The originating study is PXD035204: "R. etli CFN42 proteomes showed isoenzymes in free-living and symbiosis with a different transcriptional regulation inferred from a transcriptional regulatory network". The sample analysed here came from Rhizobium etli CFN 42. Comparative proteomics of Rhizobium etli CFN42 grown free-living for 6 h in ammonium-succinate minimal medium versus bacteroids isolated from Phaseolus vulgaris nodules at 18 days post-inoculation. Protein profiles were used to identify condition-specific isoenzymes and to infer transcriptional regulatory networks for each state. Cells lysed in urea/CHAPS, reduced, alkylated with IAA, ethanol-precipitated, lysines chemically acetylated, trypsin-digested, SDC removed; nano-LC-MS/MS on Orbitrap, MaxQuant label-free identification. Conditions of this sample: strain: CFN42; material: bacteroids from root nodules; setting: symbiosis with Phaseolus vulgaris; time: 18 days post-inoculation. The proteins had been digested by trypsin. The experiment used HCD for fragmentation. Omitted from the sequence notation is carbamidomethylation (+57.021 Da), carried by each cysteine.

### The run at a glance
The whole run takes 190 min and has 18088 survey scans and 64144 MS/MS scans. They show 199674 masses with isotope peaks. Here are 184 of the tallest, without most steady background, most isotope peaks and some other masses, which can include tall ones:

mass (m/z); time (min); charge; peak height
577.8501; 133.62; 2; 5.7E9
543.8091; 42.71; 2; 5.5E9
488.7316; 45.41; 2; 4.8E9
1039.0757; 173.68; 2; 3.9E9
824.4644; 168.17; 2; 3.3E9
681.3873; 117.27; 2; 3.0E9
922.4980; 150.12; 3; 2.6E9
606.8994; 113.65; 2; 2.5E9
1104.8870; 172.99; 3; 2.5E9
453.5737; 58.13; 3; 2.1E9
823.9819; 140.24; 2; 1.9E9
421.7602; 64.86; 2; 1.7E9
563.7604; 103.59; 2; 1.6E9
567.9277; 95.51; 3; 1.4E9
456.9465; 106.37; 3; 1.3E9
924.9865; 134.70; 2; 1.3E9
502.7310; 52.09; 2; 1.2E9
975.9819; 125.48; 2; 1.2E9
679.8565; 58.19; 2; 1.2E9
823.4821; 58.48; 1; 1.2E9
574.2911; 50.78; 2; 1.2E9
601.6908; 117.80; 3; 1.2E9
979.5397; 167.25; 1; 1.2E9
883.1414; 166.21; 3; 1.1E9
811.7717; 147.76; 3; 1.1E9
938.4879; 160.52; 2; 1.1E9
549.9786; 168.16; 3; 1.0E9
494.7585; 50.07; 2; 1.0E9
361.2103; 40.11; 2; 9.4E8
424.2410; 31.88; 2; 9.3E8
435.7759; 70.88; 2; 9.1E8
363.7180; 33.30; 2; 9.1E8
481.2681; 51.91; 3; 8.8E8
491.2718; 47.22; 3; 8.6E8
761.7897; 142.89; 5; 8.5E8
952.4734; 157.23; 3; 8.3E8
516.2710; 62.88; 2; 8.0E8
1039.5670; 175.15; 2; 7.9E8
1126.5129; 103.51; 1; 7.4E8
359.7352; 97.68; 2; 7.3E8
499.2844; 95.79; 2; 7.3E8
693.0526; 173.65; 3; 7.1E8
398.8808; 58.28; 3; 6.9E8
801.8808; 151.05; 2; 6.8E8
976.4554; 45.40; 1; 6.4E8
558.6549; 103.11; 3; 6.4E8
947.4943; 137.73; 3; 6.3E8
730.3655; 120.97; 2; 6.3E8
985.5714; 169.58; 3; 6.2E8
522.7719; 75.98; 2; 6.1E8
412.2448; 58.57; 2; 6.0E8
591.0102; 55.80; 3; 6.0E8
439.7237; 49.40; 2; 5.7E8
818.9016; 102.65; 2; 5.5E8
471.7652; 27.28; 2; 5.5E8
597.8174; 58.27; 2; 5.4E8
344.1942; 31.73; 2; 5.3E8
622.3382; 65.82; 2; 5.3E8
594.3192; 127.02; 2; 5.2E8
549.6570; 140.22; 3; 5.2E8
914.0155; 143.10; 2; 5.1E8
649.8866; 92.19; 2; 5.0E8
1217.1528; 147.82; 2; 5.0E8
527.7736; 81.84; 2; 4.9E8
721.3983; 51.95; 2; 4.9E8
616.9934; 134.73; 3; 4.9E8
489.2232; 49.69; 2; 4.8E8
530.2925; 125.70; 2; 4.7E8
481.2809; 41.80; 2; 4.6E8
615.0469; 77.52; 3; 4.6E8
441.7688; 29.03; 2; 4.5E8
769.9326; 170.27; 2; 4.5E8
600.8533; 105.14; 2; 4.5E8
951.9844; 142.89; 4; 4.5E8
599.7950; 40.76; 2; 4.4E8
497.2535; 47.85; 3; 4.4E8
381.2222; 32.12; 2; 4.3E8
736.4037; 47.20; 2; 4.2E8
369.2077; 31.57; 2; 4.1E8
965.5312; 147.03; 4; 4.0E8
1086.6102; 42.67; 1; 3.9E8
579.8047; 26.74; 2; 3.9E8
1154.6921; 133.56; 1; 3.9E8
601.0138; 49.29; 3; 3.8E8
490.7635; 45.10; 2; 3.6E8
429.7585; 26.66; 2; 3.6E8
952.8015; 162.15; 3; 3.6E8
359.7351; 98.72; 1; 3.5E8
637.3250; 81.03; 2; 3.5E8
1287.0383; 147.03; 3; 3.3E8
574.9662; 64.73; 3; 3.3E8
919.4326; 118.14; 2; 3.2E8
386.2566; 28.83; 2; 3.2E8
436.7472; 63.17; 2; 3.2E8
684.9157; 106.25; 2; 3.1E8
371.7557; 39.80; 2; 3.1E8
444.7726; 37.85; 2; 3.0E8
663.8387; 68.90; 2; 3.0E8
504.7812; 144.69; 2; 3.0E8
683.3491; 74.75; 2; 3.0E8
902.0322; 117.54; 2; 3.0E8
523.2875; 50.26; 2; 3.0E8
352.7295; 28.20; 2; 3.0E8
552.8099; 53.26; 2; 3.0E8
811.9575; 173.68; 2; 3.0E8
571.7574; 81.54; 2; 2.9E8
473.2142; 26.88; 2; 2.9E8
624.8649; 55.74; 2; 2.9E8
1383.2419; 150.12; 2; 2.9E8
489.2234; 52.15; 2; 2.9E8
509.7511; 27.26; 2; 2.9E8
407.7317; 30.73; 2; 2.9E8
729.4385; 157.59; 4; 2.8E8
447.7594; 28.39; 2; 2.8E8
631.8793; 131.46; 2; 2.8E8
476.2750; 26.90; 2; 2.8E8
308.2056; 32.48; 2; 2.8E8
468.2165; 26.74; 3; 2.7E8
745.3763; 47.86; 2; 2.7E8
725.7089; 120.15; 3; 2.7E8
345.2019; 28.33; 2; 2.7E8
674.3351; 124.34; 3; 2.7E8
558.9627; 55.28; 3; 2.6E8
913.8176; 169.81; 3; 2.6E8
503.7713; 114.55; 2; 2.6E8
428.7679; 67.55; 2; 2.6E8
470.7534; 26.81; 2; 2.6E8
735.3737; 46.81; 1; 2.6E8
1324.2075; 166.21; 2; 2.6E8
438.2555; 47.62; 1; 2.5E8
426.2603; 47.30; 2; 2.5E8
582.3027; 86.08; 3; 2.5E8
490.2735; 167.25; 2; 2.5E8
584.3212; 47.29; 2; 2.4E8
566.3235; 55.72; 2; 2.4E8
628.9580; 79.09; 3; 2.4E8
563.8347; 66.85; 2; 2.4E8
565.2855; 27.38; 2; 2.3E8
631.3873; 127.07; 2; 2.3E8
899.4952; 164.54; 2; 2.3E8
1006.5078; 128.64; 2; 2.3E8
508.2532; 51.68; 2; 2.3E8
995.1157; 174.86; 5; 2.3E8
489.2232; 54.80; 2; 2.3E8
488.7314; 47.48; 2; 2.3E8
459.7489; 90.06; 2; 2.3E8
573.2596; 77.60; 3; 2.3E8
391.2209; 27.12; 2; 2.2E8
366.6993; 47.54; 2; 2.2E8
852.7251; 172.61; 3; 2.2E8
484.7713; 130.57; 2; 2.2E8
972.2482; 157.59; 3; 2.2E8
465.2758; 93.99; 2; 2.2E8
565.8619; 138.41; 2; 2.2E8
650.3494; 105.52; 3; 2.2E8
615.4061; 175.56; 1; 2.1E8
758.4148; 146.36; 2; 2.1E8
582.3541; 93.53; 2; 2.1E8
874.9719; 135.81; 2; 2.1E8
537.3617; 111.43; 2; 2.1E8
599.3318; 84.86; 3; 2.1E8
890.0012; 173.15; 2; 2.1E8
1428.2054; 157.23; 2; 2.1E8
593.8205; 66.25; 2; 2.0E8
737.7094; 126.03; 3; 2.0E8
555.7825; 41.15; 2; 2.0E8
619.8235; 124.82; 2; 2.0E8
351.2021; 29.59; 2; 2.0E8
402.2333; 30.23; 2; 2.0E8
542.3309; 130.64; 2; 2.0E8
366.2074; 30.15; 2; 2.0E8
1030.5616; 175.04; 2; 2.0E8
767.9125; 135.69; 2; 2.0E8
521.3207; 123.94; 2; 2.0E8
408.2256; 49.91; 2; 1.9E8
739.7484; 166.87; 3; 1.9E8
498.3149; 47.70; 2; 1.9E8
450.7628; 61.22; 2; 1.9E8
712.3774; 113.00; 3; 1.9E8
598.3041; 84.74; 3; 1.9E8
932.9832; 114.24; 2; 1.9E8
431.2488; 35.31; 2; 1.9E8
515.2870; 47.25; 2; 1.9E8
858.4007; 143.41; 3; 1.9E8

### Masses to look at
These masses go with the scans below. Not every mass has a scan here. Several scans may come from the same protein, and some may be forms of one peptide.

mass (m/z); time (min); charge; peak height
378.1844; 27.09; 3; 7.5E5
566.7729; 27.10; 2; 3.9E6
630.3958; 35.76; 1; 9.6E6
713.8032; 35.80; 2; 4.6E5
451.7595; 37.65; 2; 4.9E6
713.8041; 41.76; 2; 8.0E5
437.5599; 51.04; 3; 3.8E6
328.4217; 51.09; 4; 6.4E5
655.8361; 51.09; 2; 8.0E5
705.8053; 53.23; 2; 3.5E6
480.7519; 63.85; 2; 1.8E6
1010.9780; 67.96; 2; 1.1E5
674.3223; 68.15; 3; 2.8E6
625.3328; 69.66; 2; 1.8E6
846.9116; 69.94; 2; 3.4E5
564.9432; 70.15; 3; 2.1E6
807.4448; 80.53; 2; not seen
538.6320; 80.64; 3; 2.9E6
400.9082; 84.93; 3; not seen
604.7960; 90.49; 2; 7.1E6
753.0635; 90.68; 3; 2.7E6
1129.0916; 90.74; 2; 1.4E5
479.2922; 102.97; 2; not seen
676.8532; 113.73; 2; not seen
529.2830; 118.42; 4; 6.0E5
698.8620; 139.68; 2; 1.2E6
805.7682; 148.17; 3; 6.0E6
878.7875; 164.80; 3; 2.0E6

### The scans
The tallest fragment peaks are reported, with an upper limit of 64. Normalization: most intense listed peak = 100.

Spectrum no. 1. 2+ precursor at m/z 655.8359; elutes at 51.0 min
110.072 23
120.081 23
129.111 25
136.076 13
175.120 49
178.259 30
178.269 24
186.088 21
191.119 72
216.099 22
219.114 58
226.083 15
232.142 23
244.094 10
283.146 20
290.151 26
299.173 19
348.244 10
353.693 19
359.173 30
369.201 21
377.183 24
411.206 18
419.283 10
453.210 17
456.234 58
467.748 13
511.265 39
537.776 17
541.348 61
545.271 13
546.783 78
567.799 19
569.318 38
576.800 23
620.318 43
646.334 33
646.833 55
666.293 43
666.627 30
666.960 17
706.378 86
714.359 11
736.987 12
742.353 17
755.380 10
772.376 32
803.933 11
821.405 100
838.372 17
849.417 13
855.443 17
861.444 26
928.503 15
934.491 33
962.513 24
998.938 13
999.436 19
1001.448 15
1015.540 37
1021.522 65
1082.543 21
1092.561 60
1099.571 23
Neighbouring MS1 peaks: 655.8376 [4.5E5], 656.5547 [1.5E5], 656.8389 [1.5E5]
Top candidate: AFASIDHLSHGR
Certainty: 99%
Ion assignments: y7 at 821.405 | y6 at 706.378 | y10^2 at 546.783 | a2 at 191.119 | y9 at 1021.522 | y10 at 1092.561 | b2 at 219.114 | y4 at 456.234 | precursor-H2O^2 at 646.833 | y1 at 175.120 | y11^2 at 620.318 | y9^2 at 511.265 | y5 at 569.318 | y8 at 934.491 | b4-H2O at 359.173 | b3 at 290.151 | b4 at 377.183 | imm F at 120.081 | y2 at 232.142 | imm H at 110.072 | y3 at 369.201 | y6^2 at 353.693 | y7^2 at 411.206 | y10-H2O^2 at 537.776 | b8 at 855.443 | b7 at 742.353 | int(SIDH) at 453.210 | y8^2 at 467.748 | a7 at 714.359

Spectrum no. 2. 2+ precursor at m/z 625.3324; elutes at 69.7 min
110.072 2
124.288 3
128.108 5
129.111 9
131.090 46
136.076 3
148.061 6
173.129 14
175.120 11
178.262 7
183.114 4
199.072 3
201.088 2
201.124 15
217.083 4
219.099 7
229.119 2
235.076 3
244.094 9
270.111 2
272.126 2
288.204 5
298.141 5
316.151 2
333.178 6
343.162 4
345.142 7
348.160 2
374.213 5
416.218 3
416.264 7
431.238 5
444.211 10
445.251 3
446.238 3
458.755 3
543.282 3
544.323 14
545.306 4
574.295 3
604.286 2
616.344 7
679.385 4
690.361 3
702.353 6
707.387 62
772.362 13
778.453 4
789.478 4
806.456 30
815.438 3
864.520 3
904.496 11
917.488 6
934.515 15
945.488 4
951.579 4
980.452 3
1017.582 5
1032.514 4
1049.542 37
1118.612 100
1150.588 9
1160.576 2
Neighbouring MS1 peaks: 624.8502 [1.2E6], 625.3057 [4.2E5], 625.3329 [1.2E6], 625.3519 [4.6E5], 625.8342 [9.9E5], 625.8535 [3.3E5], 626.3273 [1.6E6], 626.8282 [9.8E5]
Top candidate: VTDQVYQQLR
Certainty: 99%
Ion assignments: y5 at 707.387 | y8 at 1049.542 | y6 at 806.456 | b2 at 201.124 | y7 at 934.515 | y4 at 544.323 | a2 at 173.129 | y1 at 175.120 | b4 at 444.211 | int(DQ) at 244.094 | y9 at 1150.588 | int(TDQ) at 345.142 | y3 at 416.264 | y7-NH3 at 917.488 | b3-H2O at 298.141 | y2 at 288.204 | y8-NH3 at 1032.514 | int(TD) at 217.083 | b2-H2O at 183.114 | int(DQV) at 343.162 | int(TD-H2O) at 199.072 | y5-NH3 at 690.361 | a4 at 416.218 | imm Y at 136.076 | b5 at 543.282 | b3 at 316.151

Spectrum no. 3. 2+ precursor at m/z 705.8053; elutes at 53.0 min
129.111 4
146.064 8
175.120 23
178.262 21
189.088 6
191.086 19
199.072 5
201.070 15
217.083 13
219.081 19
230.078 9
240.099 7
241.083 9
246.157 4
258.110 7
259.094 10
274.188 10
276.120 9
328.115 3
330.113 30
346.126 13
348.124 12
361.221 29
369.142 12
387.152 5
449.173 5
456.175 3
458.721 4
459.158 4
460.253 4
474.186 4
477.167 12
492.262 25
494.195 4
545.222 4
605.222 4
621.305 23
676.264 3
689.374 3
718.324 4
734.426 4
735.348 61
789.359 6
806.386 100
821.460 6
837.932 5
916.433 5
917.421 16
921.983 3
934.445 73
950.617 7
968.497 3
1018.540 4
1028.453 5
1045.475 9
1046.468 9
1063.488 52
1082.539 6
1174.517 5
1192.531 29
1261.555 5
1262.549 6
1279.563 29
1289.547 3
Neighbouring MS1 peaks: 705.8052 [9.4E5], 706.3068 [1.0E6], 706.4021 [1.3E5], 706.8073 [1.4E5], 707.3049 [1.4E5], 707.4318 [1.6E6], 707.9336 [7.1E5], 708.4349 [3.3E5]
Top candidate: MSEEQANEMSVR
Certainty: 99%
Ion assignments: y7 at 806.386 | y8 at 934.445 | y6 at 735.348 | y9 at 1063.488 | b3-H2O at 330.113 | y3 at 361.221 | y11 at 1279.563 | y10 at 1192.531 | y4 at 492.262 | y5 at 621.305 | y1 at 175.120 | a2 at 191.086 | b2 at 219.081 | y8-NH3 at 917.421 | b2-H2O at 201.070 | int(SEE) at 346.126 | int(SE) at 217.083 | b3 at 348.124 | int(EEQ-H2O) at 369.142 | b4 at 477.167 | int(EE) at 259.094 | y2 at 274.188 | int(EE-H2O) at 241.083 | y9-NH3 at 1046.468 | y9-H2O at 1045.475 | int(EQ) at 258.110 | int(EQ-H2O) at 240.099 | y11-H2O M+1 at 1262.549 | y7-NH3 at 789.359 | int(SE-CO) at 189.088 | int(SE-H2O) at 199.072 | y8-H2O at 916.433 | int(EEQ) at 387.152 | y10-H2O at 1174.517 | a4 at 449.173 | y11-H2O at 1261.555 | b4-H2O at 459.158 | y6-NH3 at 718.324 | y8-H2O^2 at 458.721 | int(SEEQ) at 474.186 | b5 at 605.222 | int(SEE-H2O) at 328.115 | b6 at 676.264

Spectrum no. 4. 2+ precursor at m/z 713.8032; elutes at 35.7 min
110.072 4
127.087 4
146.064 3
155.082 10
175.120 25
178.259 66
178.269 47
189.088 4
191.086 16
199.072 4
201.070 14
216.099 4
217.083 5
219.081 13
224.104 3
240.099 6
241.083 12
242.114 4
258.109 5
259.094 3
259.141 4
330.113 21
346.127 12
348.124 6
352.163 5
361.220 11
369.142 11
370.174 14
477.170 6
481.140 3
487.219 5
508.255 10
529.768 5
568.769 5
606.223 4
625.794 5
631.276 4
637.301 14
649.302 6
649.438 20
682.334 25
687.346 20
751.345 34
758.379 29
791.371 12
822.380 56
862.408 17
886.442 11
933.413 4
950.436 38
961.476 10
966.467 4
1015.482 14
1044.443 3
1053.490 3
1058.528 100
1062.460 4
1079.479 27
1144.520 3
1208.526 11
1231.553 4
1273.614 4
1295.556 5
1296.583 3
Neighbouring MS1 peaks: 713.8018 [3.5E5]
Relative to scan 3, the neutral mass is about 16.00 Da heavier. The peaks in common include scan 3's b2, b3, b4, y1 and y3. Shifted by that mass: scan 3's y4 to 508.255, y5 to 637.301, y6 to 751.345, y7 to 822.380, y8 to 950.436.
Top candidate: MSEEQANEM(+15.99)SVR
Certainty: 99%
Ion assignments: y7 at 822.380 | y8 at 950.436 | y6 at 751.345 | y7-CH4SO at 758.379 | y9 at 1079.479 | y1 at 175.120 | b3-H2O at 330.113 | y6-CH4SO at 687.346 | a2 at 191.086 | y9-CH4SO at 1015.482 | b2-H2O at 201.070 | y5 at 637.301 | b2 at 219.081 | int(SEE) at 346.127 | y3 at 361.220 | y8-CH4SO at 886.442 | y10 at 1208.526 | y4 at 508.255 | b4 at 477.170 | b3 at 348.124 | y11 at 1295.556 | y8-NH3 at 933.413 | y11-CH4SO at 1231.553 | y9-NH3 at 1062.460 | y10-CH4SO at 1144.520

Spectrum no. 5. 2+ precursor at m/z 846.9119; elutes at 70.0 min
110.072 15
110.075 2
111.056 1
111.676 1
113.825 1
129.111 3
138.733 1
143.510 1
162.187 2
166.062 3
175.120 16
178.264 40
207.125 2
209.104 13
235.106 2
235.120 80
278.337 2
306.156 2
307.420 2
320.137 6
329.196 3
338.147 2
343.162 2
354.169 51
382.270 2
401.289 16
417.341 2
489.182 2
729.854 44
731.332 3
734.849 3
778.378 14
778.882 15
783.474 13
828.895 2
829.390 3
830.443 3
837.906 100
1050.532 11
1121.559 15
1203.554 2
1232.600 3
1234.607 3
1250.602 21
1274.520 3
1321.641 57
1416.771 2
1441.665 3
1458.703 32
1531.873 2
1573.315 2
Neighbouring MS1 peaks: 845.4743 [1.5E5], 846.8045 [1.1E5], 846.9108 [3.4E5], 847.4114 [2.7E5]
Top candidate: HPHAEAGSENFDLLR
Certainty: 99%
Ion assignments: precursor-H2O^2 at 837.906 | b2 at 235.120 | y12 at 1321.641 | b3-H2O at 354.169 | y13^2 at 729.854 | y13 at 1458.703 | y11 at 1250.602 | y3 at 401.289 | y1 at 175.120 | y14^2 M+1 at 778.882 | y10 at 1121.559 | imm H at 110.072 | y14^2 at 778.378 | int(HA) at 209.104 | y9 at 1050.532 | int(HAE-H2O) at 320.137 | b12-H2O at 1274.520 | y13-NH3 at 1441.665 | y11-H2O at 1232.600 | int(HAE) at 338.147 | int(PHA) at 306.156 | a2 at 207.125

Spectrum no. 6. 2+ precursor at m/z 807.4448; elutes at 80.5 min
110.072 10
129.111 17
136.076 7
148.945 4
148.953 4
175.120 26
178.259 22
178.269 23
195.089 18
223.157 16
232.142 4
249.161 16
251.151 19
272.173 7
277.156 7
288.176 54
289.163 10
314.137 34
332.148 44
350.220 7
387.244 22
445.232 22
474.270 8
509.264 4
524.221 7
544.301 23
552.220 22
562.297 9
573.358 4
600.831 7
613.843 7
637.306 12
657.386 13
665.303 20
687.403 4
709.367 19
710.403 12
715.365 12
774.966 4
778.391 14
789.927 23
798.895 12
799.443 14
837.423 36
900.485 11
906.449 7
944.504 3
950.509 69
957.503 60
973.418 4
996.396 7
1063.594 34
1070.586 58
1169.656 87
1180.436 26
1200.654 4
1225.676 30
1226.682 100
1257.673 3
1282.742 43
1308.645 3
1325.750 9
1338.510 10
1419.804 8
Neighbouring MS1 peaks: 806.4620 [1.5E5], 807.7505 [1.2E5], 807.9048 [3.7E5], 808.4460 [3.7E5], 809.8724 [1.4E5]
Top candidate: GHHIVLGTPVEIADR
Certainty: 99%
Ion assignments: y11 at 1169.656 | y9 at 957.503 | y10 at 1070.586 | b3 at 332.148 | y12 at 1282.742 | b3-H2O at 314.137 | y1 at 175.120 | b5 at 544.301 | b4 at 445.232 | b2 at 195.089 | b6 at 657.386 | y13^2 at 710.403 | y8 at 900.485 | imm H at 110.072 | y13 at 1419.804 | y4 at 474.270 | int(HIV) at 350.220
Looks chimeric with: GQGDGHIIQFSSVGGR (2+), giving y2 at 232.142 | y3 at 289.163 | b6 at 552.220 | y6 at 562.297 | b7 at 665.303 | y7 at 709.367 | b8 at 778.391 | y8 at 837.423 | b9 at 906.449 | y9 at 950.509 | y10 at 1063.594 | y11 at 1200.654 | y12 at 1257.673

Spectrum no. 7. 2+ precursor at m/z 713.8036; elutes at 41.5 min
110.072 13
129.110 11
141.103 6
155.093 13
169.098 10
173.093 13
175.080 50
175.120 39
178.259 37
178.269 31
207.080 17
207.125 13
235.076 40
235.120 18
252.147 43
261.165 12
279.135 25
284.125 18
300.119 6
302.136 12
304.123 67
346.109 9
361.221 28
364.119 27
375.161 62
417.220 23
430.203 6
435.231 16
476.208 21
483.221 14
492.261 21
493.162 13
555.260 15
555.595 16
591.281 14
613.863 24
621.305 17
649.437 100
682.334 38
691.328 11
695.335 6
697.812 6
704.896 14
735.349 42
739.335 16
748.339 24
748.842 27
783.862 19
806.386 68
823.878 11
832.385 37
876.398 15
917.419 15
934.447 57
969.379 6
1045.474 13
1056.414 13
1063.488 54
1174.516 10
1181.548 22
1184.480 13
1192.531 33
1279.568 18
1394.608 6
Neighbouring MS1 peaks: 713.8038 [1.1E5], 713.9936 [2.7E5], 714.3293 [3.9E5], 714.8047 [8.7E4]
Compared with scan 3, the neutral mass is about 16.00 Da heavier. Shared peaks include that scan's y4, y5, y6, y7, y8, y9, y10 and y11. Shifted by that mass: that scan's b2 to 235.076, b3 to 364.119, b4 to 493.162.
Top candidate: M(+15.99)SEEQANEMSVR
Certainty: 99%
Ion assignments: y7 at 806.386 | y8 at 934.447 | y9 at 1063.488 | y6 at 735.349 | b2 at 235.076 | y1 at 175.120 | y10 at 1192.531 | y3 at 361.221 | b3 at 364.119 | y4 at 492.261 | y11 at 1279.568 | y5 at 621.305 | a2 at 207.080 | y8-NH3 at 917.419 | y9-H2O at 1045.474 | b4 at 493.162 | y10-H2O at 1174.516 | b3-H2O at 346.109 | b3-CH4SO at 300.119

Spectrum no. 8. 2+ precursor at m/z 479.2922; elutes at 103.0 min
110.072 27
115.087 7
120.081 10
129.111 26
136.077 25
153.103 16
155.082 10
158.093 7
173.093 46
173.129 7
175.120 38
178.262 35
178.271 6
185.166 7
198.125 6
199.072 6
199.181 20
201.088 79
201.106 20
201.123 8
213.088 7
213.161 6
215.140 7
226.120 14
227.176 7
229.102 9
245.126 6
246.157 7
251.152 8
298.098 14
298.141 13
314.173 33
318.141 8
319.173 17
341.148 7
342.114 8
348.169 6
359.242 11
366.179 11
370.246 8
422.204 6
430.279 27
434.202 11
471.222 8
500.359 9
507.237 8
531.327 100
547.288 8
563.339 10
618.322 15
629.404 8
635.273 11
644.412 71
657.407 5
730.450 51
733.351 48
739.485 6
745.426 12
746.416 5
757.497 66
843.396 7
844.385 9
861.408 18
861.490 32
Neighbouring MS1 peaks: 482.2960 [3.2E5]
Top candidate: AELLTALAR
Certainty: 99%
Ion assignments: y5 at 531.327 | b2 at 201.088 | y6 at 644.412 | y7 at 757.497 | a2 at 173.093 | y1 at 175.120 | b3 at 314.173 | y4 at 430.279 | int(LL-CO) at 199.181 | y3 at 359.242 | y7-H2O^2 at 370.246 | y2 at 246.157 | int(LL) at 227.176 | int(LT) at 215.140 | y1-NH3 at 158.093 | y7-H2O at 739.485

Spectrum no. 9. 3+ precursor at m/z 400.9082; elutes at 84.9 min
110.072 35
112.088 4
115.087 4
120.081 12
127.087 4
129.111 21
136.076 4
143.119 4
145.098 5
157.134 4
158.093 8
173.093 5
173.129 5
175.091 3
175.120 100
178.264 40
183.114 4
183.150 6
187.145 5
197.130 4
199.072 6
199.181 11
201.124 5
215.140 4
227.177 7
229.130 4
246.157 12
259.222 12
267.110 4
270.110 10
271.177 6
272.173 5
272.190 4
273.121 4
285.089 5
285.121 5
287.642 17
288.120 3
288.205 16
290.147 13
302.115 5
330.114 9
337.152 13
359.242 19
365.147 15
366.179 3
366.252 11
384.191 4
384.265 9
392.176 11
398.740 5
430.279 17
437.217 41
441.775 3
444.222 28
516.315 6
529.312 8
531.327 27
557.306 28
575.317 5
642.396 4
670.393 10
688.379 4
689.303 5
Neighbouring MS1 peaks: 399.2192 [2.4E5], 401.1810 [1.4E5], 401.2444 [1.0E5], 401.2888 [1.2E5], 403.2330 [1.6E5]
Against scan 8, this peptide measures about 243.13 Da heavier. Recurring here: that scan's y1, y2, y3, y4 and y5. Shifted by that mass: scan 8's b2 to 444.222 (b4 here), b3 to 557.306 (b5 here).
Top candidate: SRAELLTALAR
Certainty: 99%
Ion assignments: y1 at 175.120 | b4 at 444.222 | b5 at 557.306 | y5 at 531.327 | y3 at 359.242 | y4 at 430.279 | y2 at 246.157 | b6 at 670.393 | b3^2 at 158.093 | a5 at 529.312 | y2-NH3 at 229.130 | imm R-NH3 at 112.088 | a6 at 642.396

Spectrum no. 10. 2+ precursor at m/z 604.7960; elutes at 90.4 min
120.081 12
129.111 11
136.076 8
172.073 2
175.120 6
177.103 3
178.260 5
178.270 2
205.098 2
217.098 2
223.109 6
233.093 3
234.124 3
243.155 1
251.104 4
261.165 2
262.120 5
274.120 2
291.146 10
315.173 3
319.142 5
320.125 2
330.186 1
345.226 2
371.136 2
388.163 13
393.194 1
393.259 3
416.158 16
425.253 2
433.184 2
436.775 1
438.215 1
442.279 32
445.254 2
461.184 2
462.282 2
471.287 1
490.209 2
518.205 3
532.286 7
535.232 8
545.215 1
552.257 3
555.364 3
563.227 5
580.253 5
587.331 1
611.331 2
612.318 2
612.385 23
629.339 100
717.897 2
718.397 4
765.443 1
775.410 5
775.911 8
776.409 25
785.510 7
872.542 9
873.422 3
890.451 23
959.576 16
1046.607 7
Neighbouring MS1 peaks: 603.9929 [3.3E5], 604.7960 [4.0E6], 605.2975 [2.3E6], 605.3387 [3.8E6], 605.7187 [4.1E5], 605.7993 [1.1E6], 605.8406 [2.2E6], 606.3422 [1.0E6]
Top candidate: GGGFNFPSGGGVR
Certainty: 99%
Ion assignments: y7 at 629.339 | y8 at 776.409 | y9 at 890.451 | b5-NH3 at 416.158 | imm F at 120.081 | a4 at 291.146 | y6 at 532.286 | y1 at 175.120 | int(FN) at 262.120 | b6 at 580.253 | b4 at 319.142 | b6-NH3 at 563.227 | y7^2 at 315.173 | int(FN-CO) at 234.124 | int(GF-CO) at 177.103 | y9-NH3 at 873.422 | a6 at 552.257 | int(GF) at 205.098 | b5 at 433.184 | y5 at 445.254 | y7-H2O at 611.331 | b3 at 172.073 | y7-NH3 at 612.318

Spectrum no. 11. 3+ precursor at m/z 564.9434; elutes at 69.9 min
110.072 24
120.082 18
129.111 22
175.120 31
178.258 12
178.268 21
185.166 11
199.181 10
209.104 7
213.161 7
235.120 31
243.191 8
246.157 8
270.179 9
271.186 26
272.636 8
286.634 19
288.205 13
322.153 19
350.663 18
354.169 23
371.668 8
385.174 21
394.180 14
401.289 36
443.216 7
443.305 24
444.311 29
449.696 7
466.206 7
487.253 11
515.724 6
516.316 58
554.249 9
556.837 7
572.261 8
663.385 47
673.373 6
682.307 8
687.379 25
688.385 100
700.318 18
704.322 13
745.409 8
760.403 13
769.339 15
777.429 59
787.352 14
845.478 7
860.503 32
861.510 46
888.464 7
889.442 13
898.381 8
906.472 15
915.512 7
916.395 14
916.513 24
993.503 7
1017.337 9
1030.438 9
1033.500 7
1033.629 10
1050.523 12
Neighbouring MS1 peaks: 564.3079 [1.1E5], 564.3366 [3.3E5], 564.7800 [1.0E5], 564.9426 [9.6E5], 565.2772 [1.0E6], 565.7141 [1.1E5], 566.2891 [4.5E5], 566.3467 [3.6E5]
Same neutral mass as scan 5, in a different charge state and at about the same time. Shared peaks include scan 5's b2, y1, y3 and y9.
Top candidate: HPHAEAGSENFDLLR
Certainty: 99%
Ion assignments: y6 at 777.429 | y4 at 516.316 | y5 at 663.385 | y3 at 401.289 | y1 at 175.120 | b2 at 235.120 | imm H at 110.072 | b3-H2O at 354.169 | b8-H2O^2 at 385.174 | b5^2 at 286.634 | b6^2 at 322.153 | b7^2 at 350.663 | imm F at 120.082 | b7 at 700.318 | y7 at 906.472 | b8-H2O at 769.339 | b9 at 916.395 | b8^2 at 394.180 | b8 at 787.352 | y2 at 288.205 | y6-NH3 at 760.403 | y7-NH3 at 889.442 | y9 at 1050.523 | b5-H2O at 554.249 | b10 at 1030.438 | b7-H2O at 682.307 | b5 at 572.261 | b9-H2O at 898.381 | int(HA) at 209.104 | b9-H2O^2 at 449.696 | y9-NH3 at 1033.500 | y7-H2O at 888.464 | y8 at 993.503 | b4 at 443.216 | b10^2 at 515.724

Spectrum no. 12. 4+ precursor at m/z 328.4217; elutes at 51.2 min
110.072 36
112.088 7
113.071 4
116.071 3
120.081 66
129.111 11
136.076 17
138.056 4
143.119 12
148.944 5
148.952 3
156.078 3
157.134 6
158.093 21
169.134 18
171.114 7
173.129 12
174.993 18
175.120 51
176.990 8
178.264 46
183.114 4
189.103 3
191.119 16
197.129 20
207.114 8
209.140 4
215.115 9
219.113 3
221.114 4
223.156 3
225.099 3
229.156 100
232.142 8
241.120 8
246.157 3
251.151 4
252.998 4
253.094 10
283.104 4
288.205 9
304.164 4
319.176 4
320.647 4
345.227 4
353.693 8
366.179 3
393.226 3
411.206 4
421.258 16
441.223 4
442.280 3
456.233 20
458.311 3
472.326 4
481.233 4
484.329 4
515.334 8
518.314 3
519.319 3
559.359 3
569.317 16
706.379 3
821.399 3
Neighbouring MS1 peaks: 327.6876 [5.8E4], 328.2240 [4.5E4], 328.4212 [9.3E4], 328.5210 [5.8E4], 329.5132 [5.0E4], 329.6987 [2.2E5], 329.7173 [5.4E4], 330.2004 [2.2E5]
Same neutral mass as scan 1, at another charge and at about the same time. Shared peaks include that scan's y1, y2, y4, y5, y6, y6^2, y7 and y7^2.
Top candidate: AFASIDHLSHGR
Certainty: 99%
Ion assignments: imm F at 120.081 | y1 at 175.120 | imm H at 110.072 | y1-NH3 at 158.093 | y4 at 456.233 | a2 at 191.119 | y5 at 569.317 | y2-NH3 at 215.115 | y6^2 at 353.693 | y2 at 232.142 | imm R-NH3 at 112.088 | y7^2 at 411.206 | y6 at 706.379 | int(IDH) at 366.179 | b2 at 219.113 | y7 at 821.399

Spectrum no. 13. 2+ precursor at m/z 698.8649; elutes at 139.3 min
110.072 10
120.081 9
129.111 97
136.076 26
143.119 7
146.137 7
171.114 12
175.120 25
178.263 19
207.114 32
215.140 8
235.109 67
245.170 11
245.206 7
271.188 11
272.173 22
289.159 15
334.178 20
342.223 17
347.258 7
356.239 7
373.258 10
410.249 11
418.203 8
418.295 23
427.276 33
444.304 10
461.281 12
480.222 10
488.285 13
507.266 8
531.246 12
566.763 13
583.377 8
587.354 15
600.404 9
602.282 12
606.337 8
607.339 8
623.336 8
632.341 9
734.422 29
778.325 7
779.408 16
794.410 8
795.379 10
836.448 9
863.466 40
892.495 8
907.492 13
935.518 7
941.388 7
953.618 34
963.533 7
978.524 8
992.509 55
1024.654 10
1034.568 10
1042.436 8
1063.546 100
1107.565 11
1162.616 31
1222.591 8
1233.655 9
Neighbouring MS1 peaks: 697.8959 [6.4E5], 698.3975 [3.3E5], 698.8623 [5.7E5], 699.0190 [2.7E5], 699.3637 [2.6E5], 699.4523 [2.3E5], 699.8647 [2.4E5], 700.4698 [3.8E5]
Top candidate: YAVAEEFVDVVR
Certainty: 99%
Ion assignments: y9 at 1063.546 | b2 at 235.109 | y8 at 992.509 | y7 at 863.466 | a2 at 207.114 | y10 at 1162.616 | y6 at 734.422 | imm Y at 136.076 | y1 at 175.120 | b3 at 334.178 | y5 at 587.354 | y4 at 488.285 | int(AV) at 171.114 | y3 at 373.258 | y11 at 1233.655 | imm F at 120.081 | int(AV-CO) at 143.119

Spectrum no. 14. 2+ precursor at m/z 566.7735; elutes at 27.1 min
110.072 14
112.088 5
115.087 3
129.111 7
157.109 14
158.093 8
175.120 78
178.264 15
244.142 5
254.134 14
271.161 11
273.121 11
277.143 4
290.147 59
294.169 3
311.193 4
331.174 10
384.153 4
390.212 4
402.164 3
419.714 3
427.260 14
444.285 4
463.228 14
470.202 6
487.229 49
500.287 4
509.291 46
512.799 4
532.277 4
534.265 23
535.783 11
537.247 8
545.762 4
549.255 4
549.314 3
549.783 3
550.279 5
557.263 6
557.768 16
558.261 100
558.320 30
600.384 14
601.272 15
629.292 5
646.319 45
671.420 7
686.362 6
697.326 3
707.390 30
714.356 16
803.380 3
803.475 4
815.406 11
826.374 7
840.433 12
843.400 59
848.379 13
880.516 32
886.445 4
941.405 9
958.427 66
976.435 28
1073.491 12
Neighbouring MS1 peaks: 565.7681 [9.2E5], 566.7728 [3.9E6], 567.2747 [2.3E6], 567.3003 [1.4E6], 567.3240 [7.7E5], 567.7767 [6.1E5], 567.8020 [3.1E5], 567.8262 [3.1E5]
Top candidate: RQSDNIEDR
Certainty: 99%
Ion assignments: precursor-NH3^2 at 558.261 | y1 at 175.120 | b8 at 958.427 | y2 at 290.147 | b7 at 843.400 | b4 at 487.229 | y5 at 646.319 | y8 at 976.435 | b6 at 714.356 | precursor-H2O^2 at 557.768 | b5 at 601.272 | y1-H2O at 157.109 | y7 at 848.379 | a7 at 815.406 | y2-NH3 at 273.121 | b8-NH3 at 941.405 | y1-NH3 at 158.093 | b7-NH3 at 826.374 | a6 at 686.362 | b4-NH3 at 470.202 | imm R-NH3 at 112.088 | y5-NH3 at 629.292 | y4 at 532.277 | b6-NH3 at 697.326 | y3-NH3 at 402.164

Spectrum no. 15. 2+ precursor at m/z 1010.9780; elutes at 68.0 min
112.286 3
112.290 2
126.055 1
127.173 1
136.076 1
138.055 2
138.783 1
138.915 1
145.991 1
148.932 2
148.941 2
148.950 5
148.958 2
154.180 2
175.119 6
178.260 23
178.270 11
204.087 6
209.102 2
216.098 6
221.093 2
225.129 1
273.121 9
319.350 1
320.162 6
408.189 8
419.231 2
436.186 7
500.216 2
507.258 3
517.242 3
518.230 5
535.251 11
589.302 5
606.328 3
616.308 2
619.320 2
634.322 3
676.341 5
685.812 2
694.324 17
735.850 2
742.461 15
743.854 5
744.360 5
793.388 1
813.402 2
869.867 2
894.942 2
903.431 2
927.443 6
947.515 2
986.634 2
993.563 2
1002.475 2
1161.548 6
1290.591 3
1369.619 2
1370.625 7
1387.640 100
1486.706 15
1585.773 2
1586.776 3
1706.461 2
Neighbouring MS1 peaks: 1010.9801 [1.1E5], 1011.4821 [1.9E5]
Top candidate: SQGYVVPESFNHGTSQQR
Certainty: 99%
Ion assignments: y12 at 1387.640 | y12^2 at 694.324 | y13 at 1486.706 | b5 at 535.251 | b3 at 273.121 | a4 at 408.189 | b4 at 436.186 | y12-NH3 at 1370.625 | int(GYV) at 320.162 | b2 at 216.098 | y1 at 175.119 | y10 at 1161.548 | y8 at 927.443 | y13^2 M+1 at 744.360 | b5-NH3 at 518.230 | y6 at 676.341 | y13^2 at 743.854 | a5 at 507.258 | a6 at 606.328 | b5-H2O at 517.242 | b6 at 634.322 | y11 at 1290.591 | y14 M+1 at 1586.776 | y7 at 813.402 | b6-H2O at 616.308 | y14 at 1585.773 | y16^2 at 903.431 | y12-H2O at 1369.619 | precursor-NH3^2 at 1002.475 | int(GY) at 221.093 | y5 at 619.320 | int(GYVV) at 419.231 | y12-NH3^2 at 685.812 | y14^2 at 793.388 | imm Y at 136.076

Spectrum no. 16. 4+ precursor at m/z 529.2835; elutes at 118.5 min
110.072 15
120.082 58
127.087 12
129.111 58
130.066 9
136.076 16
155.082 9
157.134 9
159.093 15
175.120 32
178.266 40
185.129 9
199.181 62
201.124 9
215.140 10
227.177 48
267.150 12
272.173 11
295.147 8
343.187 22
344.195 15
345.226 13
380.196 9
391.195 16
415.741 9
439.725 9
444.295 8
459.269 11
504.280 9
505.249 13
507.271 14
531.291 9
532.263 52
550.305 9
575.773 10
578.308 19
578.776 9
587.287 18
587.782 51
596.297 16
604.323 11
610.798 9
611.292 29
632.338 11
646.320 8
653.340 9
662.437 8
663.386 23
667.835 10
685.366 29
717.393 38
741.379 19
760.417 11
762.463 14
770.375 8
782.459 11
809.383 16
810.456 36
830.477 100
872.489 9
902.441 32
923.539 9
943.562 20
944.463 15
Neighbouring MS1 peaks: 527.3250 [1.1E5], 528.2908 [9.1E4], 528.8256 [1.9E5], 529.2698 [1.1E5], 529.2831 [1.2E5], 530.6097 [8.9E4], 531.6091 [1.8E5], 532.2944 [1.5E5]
Top candidate: EIHLGLFLQGAGHHVSGWR
Certainty: 99%
Ion assignments: imm F at 120.082 | y10^2 at 532.263 | y11-NH3^2 at 587.782 | b7 at 810.456 | y1 at 175.120 | b6 at 663.386 | y2-H2O at 343.187 | y6 at 741.379 | y5-NH3 at 587.287 | y11^2 at 596.297 | imm W at 159.093 | imm H at 110.072 | y4 at 505.249 | y5 at 604.323 | a7 at 782.459 | a2 at 215.140 | b3 at 380.196 | y7^2 at 439.725 | b8 at 923.539 | b5 at 550.305

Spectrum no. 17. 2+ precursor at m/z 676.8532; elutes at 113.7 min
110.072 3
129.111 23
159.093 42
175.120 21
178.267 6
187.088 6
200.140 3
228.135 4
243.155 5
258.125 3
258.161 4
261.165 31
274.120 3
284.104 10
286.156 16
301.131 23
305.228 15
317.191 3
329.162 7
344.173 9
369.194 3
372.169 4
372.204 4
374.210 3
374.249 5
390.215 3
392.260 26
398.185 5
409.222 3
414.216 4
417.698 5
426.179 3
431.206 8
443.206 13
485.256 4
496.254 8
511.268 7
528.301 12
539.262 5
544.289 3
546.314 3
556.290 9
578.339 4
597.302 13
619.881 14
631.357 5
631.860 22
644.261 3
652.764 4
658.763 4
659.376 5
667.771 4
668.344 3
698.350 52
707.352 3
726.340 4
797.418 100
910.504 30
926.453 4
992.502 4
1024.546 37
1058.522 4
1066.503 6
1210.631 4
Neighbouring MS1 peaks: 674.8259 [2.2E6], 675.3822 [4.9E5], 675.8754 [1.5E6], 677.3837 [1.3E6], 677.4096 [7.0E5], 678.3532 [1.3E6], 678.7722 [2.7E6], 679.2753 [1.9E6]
Top candidate: AAWNIVTTSYAR
Certainty: 99%
Ion assignments: y7 at 797.418 | y6 at 698.350 | imm W at 159.093 | y9 at 1024.546 | y8 at 910.504 | int(WN) at 301.131 | y1 at 175.120 | y5 at 597.302 | b4 at 443.206 | b5 at 556.290 | y4 at 496.254 | b3 at 329.162 | b5-NH3 at 539.262 | int(NI) at 228.135 | int(WNI) at 414.216 | int(AWN) at 372.169 | int(AWNI) at 485.256 | y10 at 1210.631 | int(AW) at 258.125 | y3 at 409.222 | int(NI-CO) at 200.140 | b4-NH3 at 426.179 | precursor-NH3^2 at 668.344

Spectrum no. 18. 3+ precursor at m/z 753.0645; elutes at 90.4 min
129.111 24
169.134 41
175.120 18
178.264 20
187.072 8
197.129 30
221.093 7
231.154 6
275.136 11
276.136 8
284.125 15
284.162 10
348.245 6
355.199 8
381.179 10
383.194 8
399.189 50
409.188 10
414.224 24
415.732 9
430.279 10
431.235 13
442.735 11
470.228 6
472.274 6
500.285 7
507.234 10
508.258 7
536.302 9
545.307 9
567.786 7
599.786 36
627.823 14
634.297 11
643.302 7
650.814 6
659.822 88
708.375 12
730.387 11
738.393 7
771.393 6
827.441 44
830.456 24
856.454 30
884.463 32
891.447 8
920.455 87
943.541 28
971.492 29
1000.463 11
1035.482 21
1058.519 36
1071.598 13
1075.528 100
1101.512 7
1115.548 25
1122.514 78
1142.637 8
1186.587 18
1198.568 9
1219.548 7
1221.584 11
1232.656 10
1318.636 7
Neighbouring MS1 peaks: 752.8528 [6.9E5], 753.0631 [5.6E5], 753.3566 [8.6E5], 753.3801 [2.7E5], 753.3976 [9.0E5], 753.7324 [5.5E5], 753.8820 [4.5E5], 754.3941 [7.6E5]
Top candidate: SPQGHPILIQAGSSGPGQDLAAR
Certainty: 99%
Ion assignments: y8 at 827.441 | y11 at 1058.519 | y9 at 884.463 | y10 at 971.492 | b9 at 943.541 | y12 at 1115.548 | y8^2 at 414.224 | b8 at 830.456 | y1 at 175.120 | y13 at 1186.587 | b10 at 1071.598 | y9^2 at 442.735 | y7 at 730.387 | y4 at 430.279 | b5 at 507.234 | b10^2 at 536.302 | y5 at 545.307 | b8^2 at 415.732 | b11 at 1142.637 | b9^2 at 472.274
Looks chimeric with: GEPVSDPDSIVSM(+15.99)R (2+), giving b2 at 187.072 | b3 at 284.125 | b4 at 383.194 | y3 at 409.188 | b5 at 470.228 | y4 at 508.258 | y6 at 708.375 | y8 at 920.455 | y9 at 1035.482 | y10 at 1122.514 | y11 at 1221.584 | y12 at 1318.636

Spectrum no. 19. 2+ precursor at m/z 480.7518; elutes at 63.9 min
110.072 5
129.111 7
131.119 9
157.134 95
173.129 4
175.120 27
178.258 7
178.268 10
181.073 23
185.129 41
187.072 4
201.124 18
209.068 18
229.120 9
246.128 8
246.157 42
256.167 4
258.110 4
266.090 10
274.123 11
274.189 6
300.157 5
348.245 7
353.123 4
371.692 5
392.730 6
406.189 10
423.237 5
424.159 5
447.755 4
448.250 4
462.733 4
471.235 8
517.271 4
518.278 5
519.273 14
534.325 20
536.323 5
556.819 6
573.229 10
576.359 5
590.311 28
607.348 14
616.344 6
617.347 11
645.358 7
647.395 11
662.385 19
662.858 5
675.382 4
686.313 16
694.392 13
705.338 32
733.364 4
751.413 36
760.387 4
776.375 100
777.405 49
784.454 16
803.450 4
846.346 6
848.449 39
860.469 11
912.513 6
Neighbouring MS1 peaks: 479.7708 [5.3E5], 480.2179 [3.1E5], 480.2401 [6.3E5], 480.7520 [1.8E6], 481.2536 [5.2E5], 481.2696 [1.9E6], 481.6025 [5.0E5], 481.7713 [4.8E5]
Top candidate: AIADAICAR
Certainty: 99%
Ion assignments: y7 at 776.375 | a2 at 157.134 | y2 at 246.157 | b2 at 185.129 | y6 at 705.338 | y5 at 590.311 | y1 at 175.120 | y4 at 519.273 | int(IC) at 274.123 | y3 at 406.189 | int(IC-CO) at 246.128 | int(IAD) at 300.157 | b3 at 256.167 | int(AD) at 187.072 | int(ADA) at 258.110

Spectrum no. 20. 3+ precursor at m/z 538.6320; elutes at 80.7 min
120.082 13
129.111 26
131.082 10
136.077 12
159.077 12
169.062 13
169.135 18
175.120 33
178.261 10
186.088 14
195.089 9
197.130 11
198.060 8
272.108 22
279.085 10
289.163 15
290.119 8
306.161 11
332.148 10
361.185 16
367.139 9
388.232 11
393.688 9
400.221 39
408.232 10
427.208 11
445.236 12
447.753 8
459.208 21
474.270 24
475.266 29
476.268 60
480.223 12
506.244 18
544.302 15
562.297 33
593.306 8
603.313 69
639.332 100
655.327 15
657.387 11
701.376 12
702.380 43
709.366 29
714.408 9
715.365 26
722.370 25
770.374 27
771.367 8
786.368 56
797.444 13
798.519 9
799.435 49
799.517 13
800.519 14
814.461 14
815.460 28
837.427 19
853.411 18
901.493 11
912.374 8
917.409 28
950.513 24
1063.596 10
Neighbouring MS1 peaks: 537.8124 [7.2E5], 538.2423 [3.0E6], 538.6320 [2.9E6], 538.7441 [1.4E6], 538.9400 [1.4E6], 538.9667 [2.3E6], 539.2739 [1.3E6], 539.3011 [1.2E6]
The same neutral mass as scan 6, in a different charge state and at about the same time. Recurring here: scan 6's b2, b3, b4, b5, b6, y1 and y4.
Top candidate: GHHIVLGTPVEIADR
Certainty: 99%
Ion assignments: y5 at 603.313 | y7 at 799.435 | y6 at 702.380 | y7^2 at 400.221 | y1 at 175.120 | b8 at 815.460 | y4 at 474.270 | y3 at 361.185 | b5 at 544.302 | b8-H2O at 797.444 | b4 at 445.236 | b6 at 657.387 | b8^2 at 408.232 | b3 at 332.148 | b7 at 714.408 | b2 at 195.089 | b9-H2O^2 at 447.753
Looks chimeric with: GQGDGHIIQFSSVGGR (3+), giving b2 at 186.088 | y3 at 289.163 | y4 at 388.232 | y5 at 475.266 | y6 at 562.297 | y7 at 709.366 | y8 at 837.427 | y9 at 950.513 | y10 at 1063.596

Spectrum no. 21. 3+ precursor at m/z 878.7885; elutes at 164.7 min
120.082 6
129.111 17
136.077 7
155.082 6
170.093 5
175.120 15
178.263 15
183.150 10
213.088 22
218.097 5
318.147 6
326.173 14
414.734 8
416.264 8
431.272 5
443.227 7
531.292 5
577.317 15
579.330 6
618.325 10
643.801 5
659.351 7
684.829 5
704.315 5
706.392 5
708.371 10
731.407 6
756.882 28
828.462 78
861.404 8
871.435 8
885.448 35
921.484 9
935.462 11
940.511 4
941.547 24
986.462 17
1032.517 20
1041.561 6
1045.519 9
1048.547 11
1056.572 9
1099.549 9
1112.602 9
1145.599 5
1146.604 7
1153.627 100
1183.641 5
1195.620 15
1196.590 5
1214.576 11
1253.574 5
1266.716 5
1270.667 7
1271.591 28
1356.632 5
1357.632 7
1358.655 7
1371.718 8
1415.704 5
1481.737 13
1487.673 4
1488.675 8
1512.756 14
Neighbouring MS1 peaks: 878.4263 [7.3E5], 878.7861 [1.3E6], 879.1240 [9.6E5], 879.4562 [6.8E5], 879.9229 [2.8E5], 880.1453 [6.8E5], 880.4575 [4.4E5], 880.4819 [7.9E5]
Top candidate: IGHSLAEYDLDGPLPDLPISDQLR
Certainty: 99%
Ion assignments: y10 at 1153.627 | y7 at 828.462 | b12 at 1271.591 | y8 at 941.547 | int(PD) at 213.088 | b9 at 986.462 | y1 at 175.120 | y10^2 at 577.317 | int(LPD) at 326.173 | b14 at 1481.737 | b11 at 1214.576 | y5 at 618.325 | b7 at 708.371 | y9 at 1056.572 | b10 at 1099.549 | y3 at 416.264 | b8 at 871.435 | y7^2 at 414.734 | imm Y at 136.077 | b6 at 579.330 | int(GP) at 155.082 | y6 at 731.407 | b13^2 at 684.829 | y11 at 1266.716 | y4 at 531.292
Looks chimeric with: LVLDHGMFEQDAMIFPEGAGEGLR (3+), giving y7 at 659.351 | y9 at 885.448 | y10 at 1032.517 | y11 at 1145.599 | b12 at 1356.632 | b13 at 1487.673

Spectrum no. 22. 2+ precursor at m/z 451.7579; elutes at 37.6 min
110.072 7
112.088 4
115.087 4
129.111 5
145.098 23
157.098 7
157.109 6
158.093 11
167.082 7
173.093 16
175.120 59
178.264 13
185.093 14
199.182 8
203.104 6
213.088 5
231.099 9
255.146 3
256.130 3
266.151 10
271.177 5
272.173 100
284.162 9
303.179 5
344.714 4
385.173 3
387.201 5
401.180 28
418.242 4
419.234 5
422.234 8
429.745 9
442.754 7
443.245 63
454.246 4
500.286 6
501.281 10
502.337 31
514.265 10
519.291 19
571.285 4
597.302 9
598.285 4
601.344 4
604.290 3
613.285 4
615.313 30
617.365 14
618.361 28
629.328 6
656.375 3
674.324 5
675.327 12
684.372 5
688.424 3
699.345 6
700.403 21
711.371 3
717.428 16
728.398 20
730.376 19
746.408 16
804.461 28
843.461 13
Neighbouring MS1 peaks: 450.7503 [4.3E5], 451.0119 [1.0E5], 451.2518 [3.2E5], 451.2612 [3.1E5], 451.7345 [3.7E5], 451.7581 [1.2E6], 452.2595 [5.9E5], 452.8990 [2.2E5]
Top candidate: REDLTIR
Certainty: 99%
Ion assignments: precursor-NH3^2 at 443.245 | y1 at 175.120 | y4 at 502.337 | b5 at 615.313 | b3 at 401.180 | a6 at 700.403 | b6 at 728.398 | y6 at 746.408 | y5 at 617.365 | y1-NH3 at 158.093 | b4 at 514.265 | b5-H2O at 597.302 | precursor-H2O^2 at 442.754 | y1-H2O at 157.109 | y2-NH3 at 271.177 | b5-NH3 at 598.285 | imm R-NH3 at 112.088 | b6-NH3 at 711.371
Looks chimeric with: TATEIDPR (2+), giving b2 at 173.093 | y2 at 272.173 | y3 at 387.201 | y4 at 500.286 | y5 at 629.328 | y6 at 730.376

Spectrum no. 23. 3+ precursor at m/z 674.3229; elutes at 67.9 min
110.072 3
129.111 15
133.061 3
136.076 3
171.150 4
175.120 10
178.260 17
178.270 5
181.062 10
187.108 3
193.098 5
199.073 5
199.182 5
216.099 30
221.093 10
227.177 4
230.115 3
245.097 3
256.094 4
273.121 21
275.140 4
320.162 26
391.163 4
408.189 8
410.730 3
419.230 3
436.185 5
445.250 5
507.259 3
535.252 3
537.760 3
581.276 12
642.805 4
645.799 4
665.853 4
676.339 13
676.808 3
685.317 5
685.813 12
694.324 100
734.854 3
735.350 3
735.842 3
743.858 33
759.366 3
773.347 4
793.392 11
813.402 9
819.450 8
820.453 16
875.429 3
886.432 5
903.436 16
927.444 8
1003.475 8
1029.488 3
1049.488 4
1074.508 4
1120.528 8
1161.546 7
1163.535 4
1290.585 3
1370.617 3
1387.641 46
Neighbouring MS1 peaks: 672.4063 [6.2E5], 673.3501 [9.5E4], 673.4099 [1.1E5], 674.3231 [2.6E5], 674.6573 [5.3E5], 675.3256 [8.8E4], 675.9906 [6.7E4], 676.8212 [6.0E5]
The same neutral mass as scan 15, at another charge and at about the same time. Shared peaks include that scan's y8, y10, y11, y12, y12^2, y13^2, y14^2 and y16^2.
Top candidate: SQGYVVPESFNHGTSQQR
Certainty: 99%
Ion assignments: y12^2 at 694.324 | y12 at 1387.641 | y13^2 at 743.858 | b2 at 216.099 | int(GYV) at 320.162 | b3 at 273.121 | y16^2 at 903.436 | y6 at 676.339 | y12-NH3^2 at 685.813 | y10^2 at 581.276 | y14^2 at 793.392 | y1 at 175.120 | int(GY) at 221.093 | y7 at 813.402 | y8 at 927.444 | a4 at 408.189 | y10 at 1161.546 | b2-NH3 at 199.073 | b4 at 436.185 | y12-H2O^2 at 685.317 | int(GY-CO) at 193.098 | y11^2 at 645.799 | y9 at 1074.508 | b3-NH3 at 256.094 | int(GYVV) at 419.230 | y12-NH3 at 1370.617 | a5 at 507.259 | y13-NH3^2 at 735.350 | imm Y at 136.076 | imm H at 110.072 | y11 at 1290.585 | y9^2 at 537.760 | b5 at 535.252 | y13-H2O^2 at 734.854

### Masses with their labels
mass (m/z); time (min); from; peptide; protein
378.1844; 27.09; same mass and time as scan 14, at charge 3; RQSDNIEDR; Probable zinc protease protein (Q2K605)
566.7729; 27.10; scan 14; RQSDNIEDR; Probable zinc protease protein (Q2K605)
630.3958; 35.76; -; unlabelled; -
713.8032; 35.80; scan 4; MSEEQANEM(+15.99)SVR; Probable zinc protease protein (Q2K605)
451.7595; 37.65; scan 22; REDLTIR; Monooxygenase protein (Q2KA73)
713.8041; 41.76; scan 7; M(+15.99)SEEQANEMSVR; Probable zinc protease protein (Q2K605)
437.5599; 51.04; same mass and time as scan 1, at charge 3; AFASIDHLSHGR; Monooxygenase protein (Q2KA73)
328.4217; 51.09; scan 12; AFASIDHLSHGR; Monooxygenase protein (Q2KA73)
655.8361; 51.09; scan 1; AFASIDHLSHGR; Monooxygenase protein (Q2KA73)
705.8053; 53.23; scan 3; MSEEQANEMSVR; Probable zinc protease protein (Q2K605)
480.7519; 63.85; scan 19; AIADAICAR; Probable transcriptional regulator protein (Q2K8B0)
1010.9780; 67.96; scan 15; SQGYVVPESFNHGTSQQR; Probable zinc protease protein (Q2K605)
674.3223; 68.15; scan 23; SQGYVVPESFNHGTSQQR; Probable zinc protease protein (Q2K605)
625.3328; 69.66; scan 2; VTDQVYQQLR; Probable transcriptional regulator protein (Q2K8B0)
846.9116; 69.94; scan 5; HPHAEAGSENFDLLR; Monooxygenase protein (Q2KA73)
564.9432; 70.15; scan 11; HPHAEAGSENFDLLR; Monooxygenase protein (Q2KA73)
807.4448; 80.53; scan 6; GHHIVLGTPVEIADR; Monooxygenase protein (Q2KA73)
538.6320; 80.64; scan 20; GHHIVLGTPVEIADR; Monooxygenase protein (Q2KA73)
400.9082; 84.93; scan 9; SRAELLTALAR; Monooxygenase protein (Q2KA73)
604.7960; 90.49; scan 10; GGGFNFPSGGGVR; Probable zinc protease protein (Q2K605)
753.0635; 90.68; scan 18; SPQGHPILIQAGSSGPGQDLAAR; Monooxygenase protein (Q2KA73)
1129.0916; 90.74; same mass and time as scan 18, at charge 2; SPQGHPILIQAGSSGPGQDLAAR; Monooxygenase protein (Q2KA73)
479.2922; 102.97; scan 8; AELLTALAR; Monooxygenase protein (Q2KA73)
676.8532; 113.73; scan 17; AAWNIVTTSYAR; Monooxygenase protein (Q2KA73)
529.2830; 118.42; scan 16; EIHLGLFLQGAGHHVSGWR; Monooxygenase protein (Q2KA73)
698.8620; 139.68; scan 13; YAVAEEFVDVVR; Monooxygenase protein (Q2KA73)
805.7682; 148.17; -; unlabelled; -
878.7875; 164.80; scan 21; IGHSLAEYDLDGPLPDLPISDQLR; Monooxygenase protein (Q2KA73)

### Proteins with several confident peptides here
- Scans 1, 5, 6, 8, 9, 11, 12, 13, 16, 17, 18, 20, 21 and 22: 11 peptides of Monooxygenase protein (RHE_CH01460, Q2KA73). These scans cover residues 6-39, 108-131, 147-158, 205-227, 304-345 and 356-370 of its 434 residues.
- Scans 2 and 19: 2 peptides of Probable transcriptional regulator protein (RHE_CH02142, Q2K8B0). These scans cover residues 168-177 and 199-207 of its 241 residues.
- Scans 3, 4, 7, 10, 14, 15 and 23: 4 peptides of Probable zinc protease protein (RHE_CH02964, Q2K605). These scans cover residues 7-15, 27-39, 209-220 and 266-283 of its 306 residues.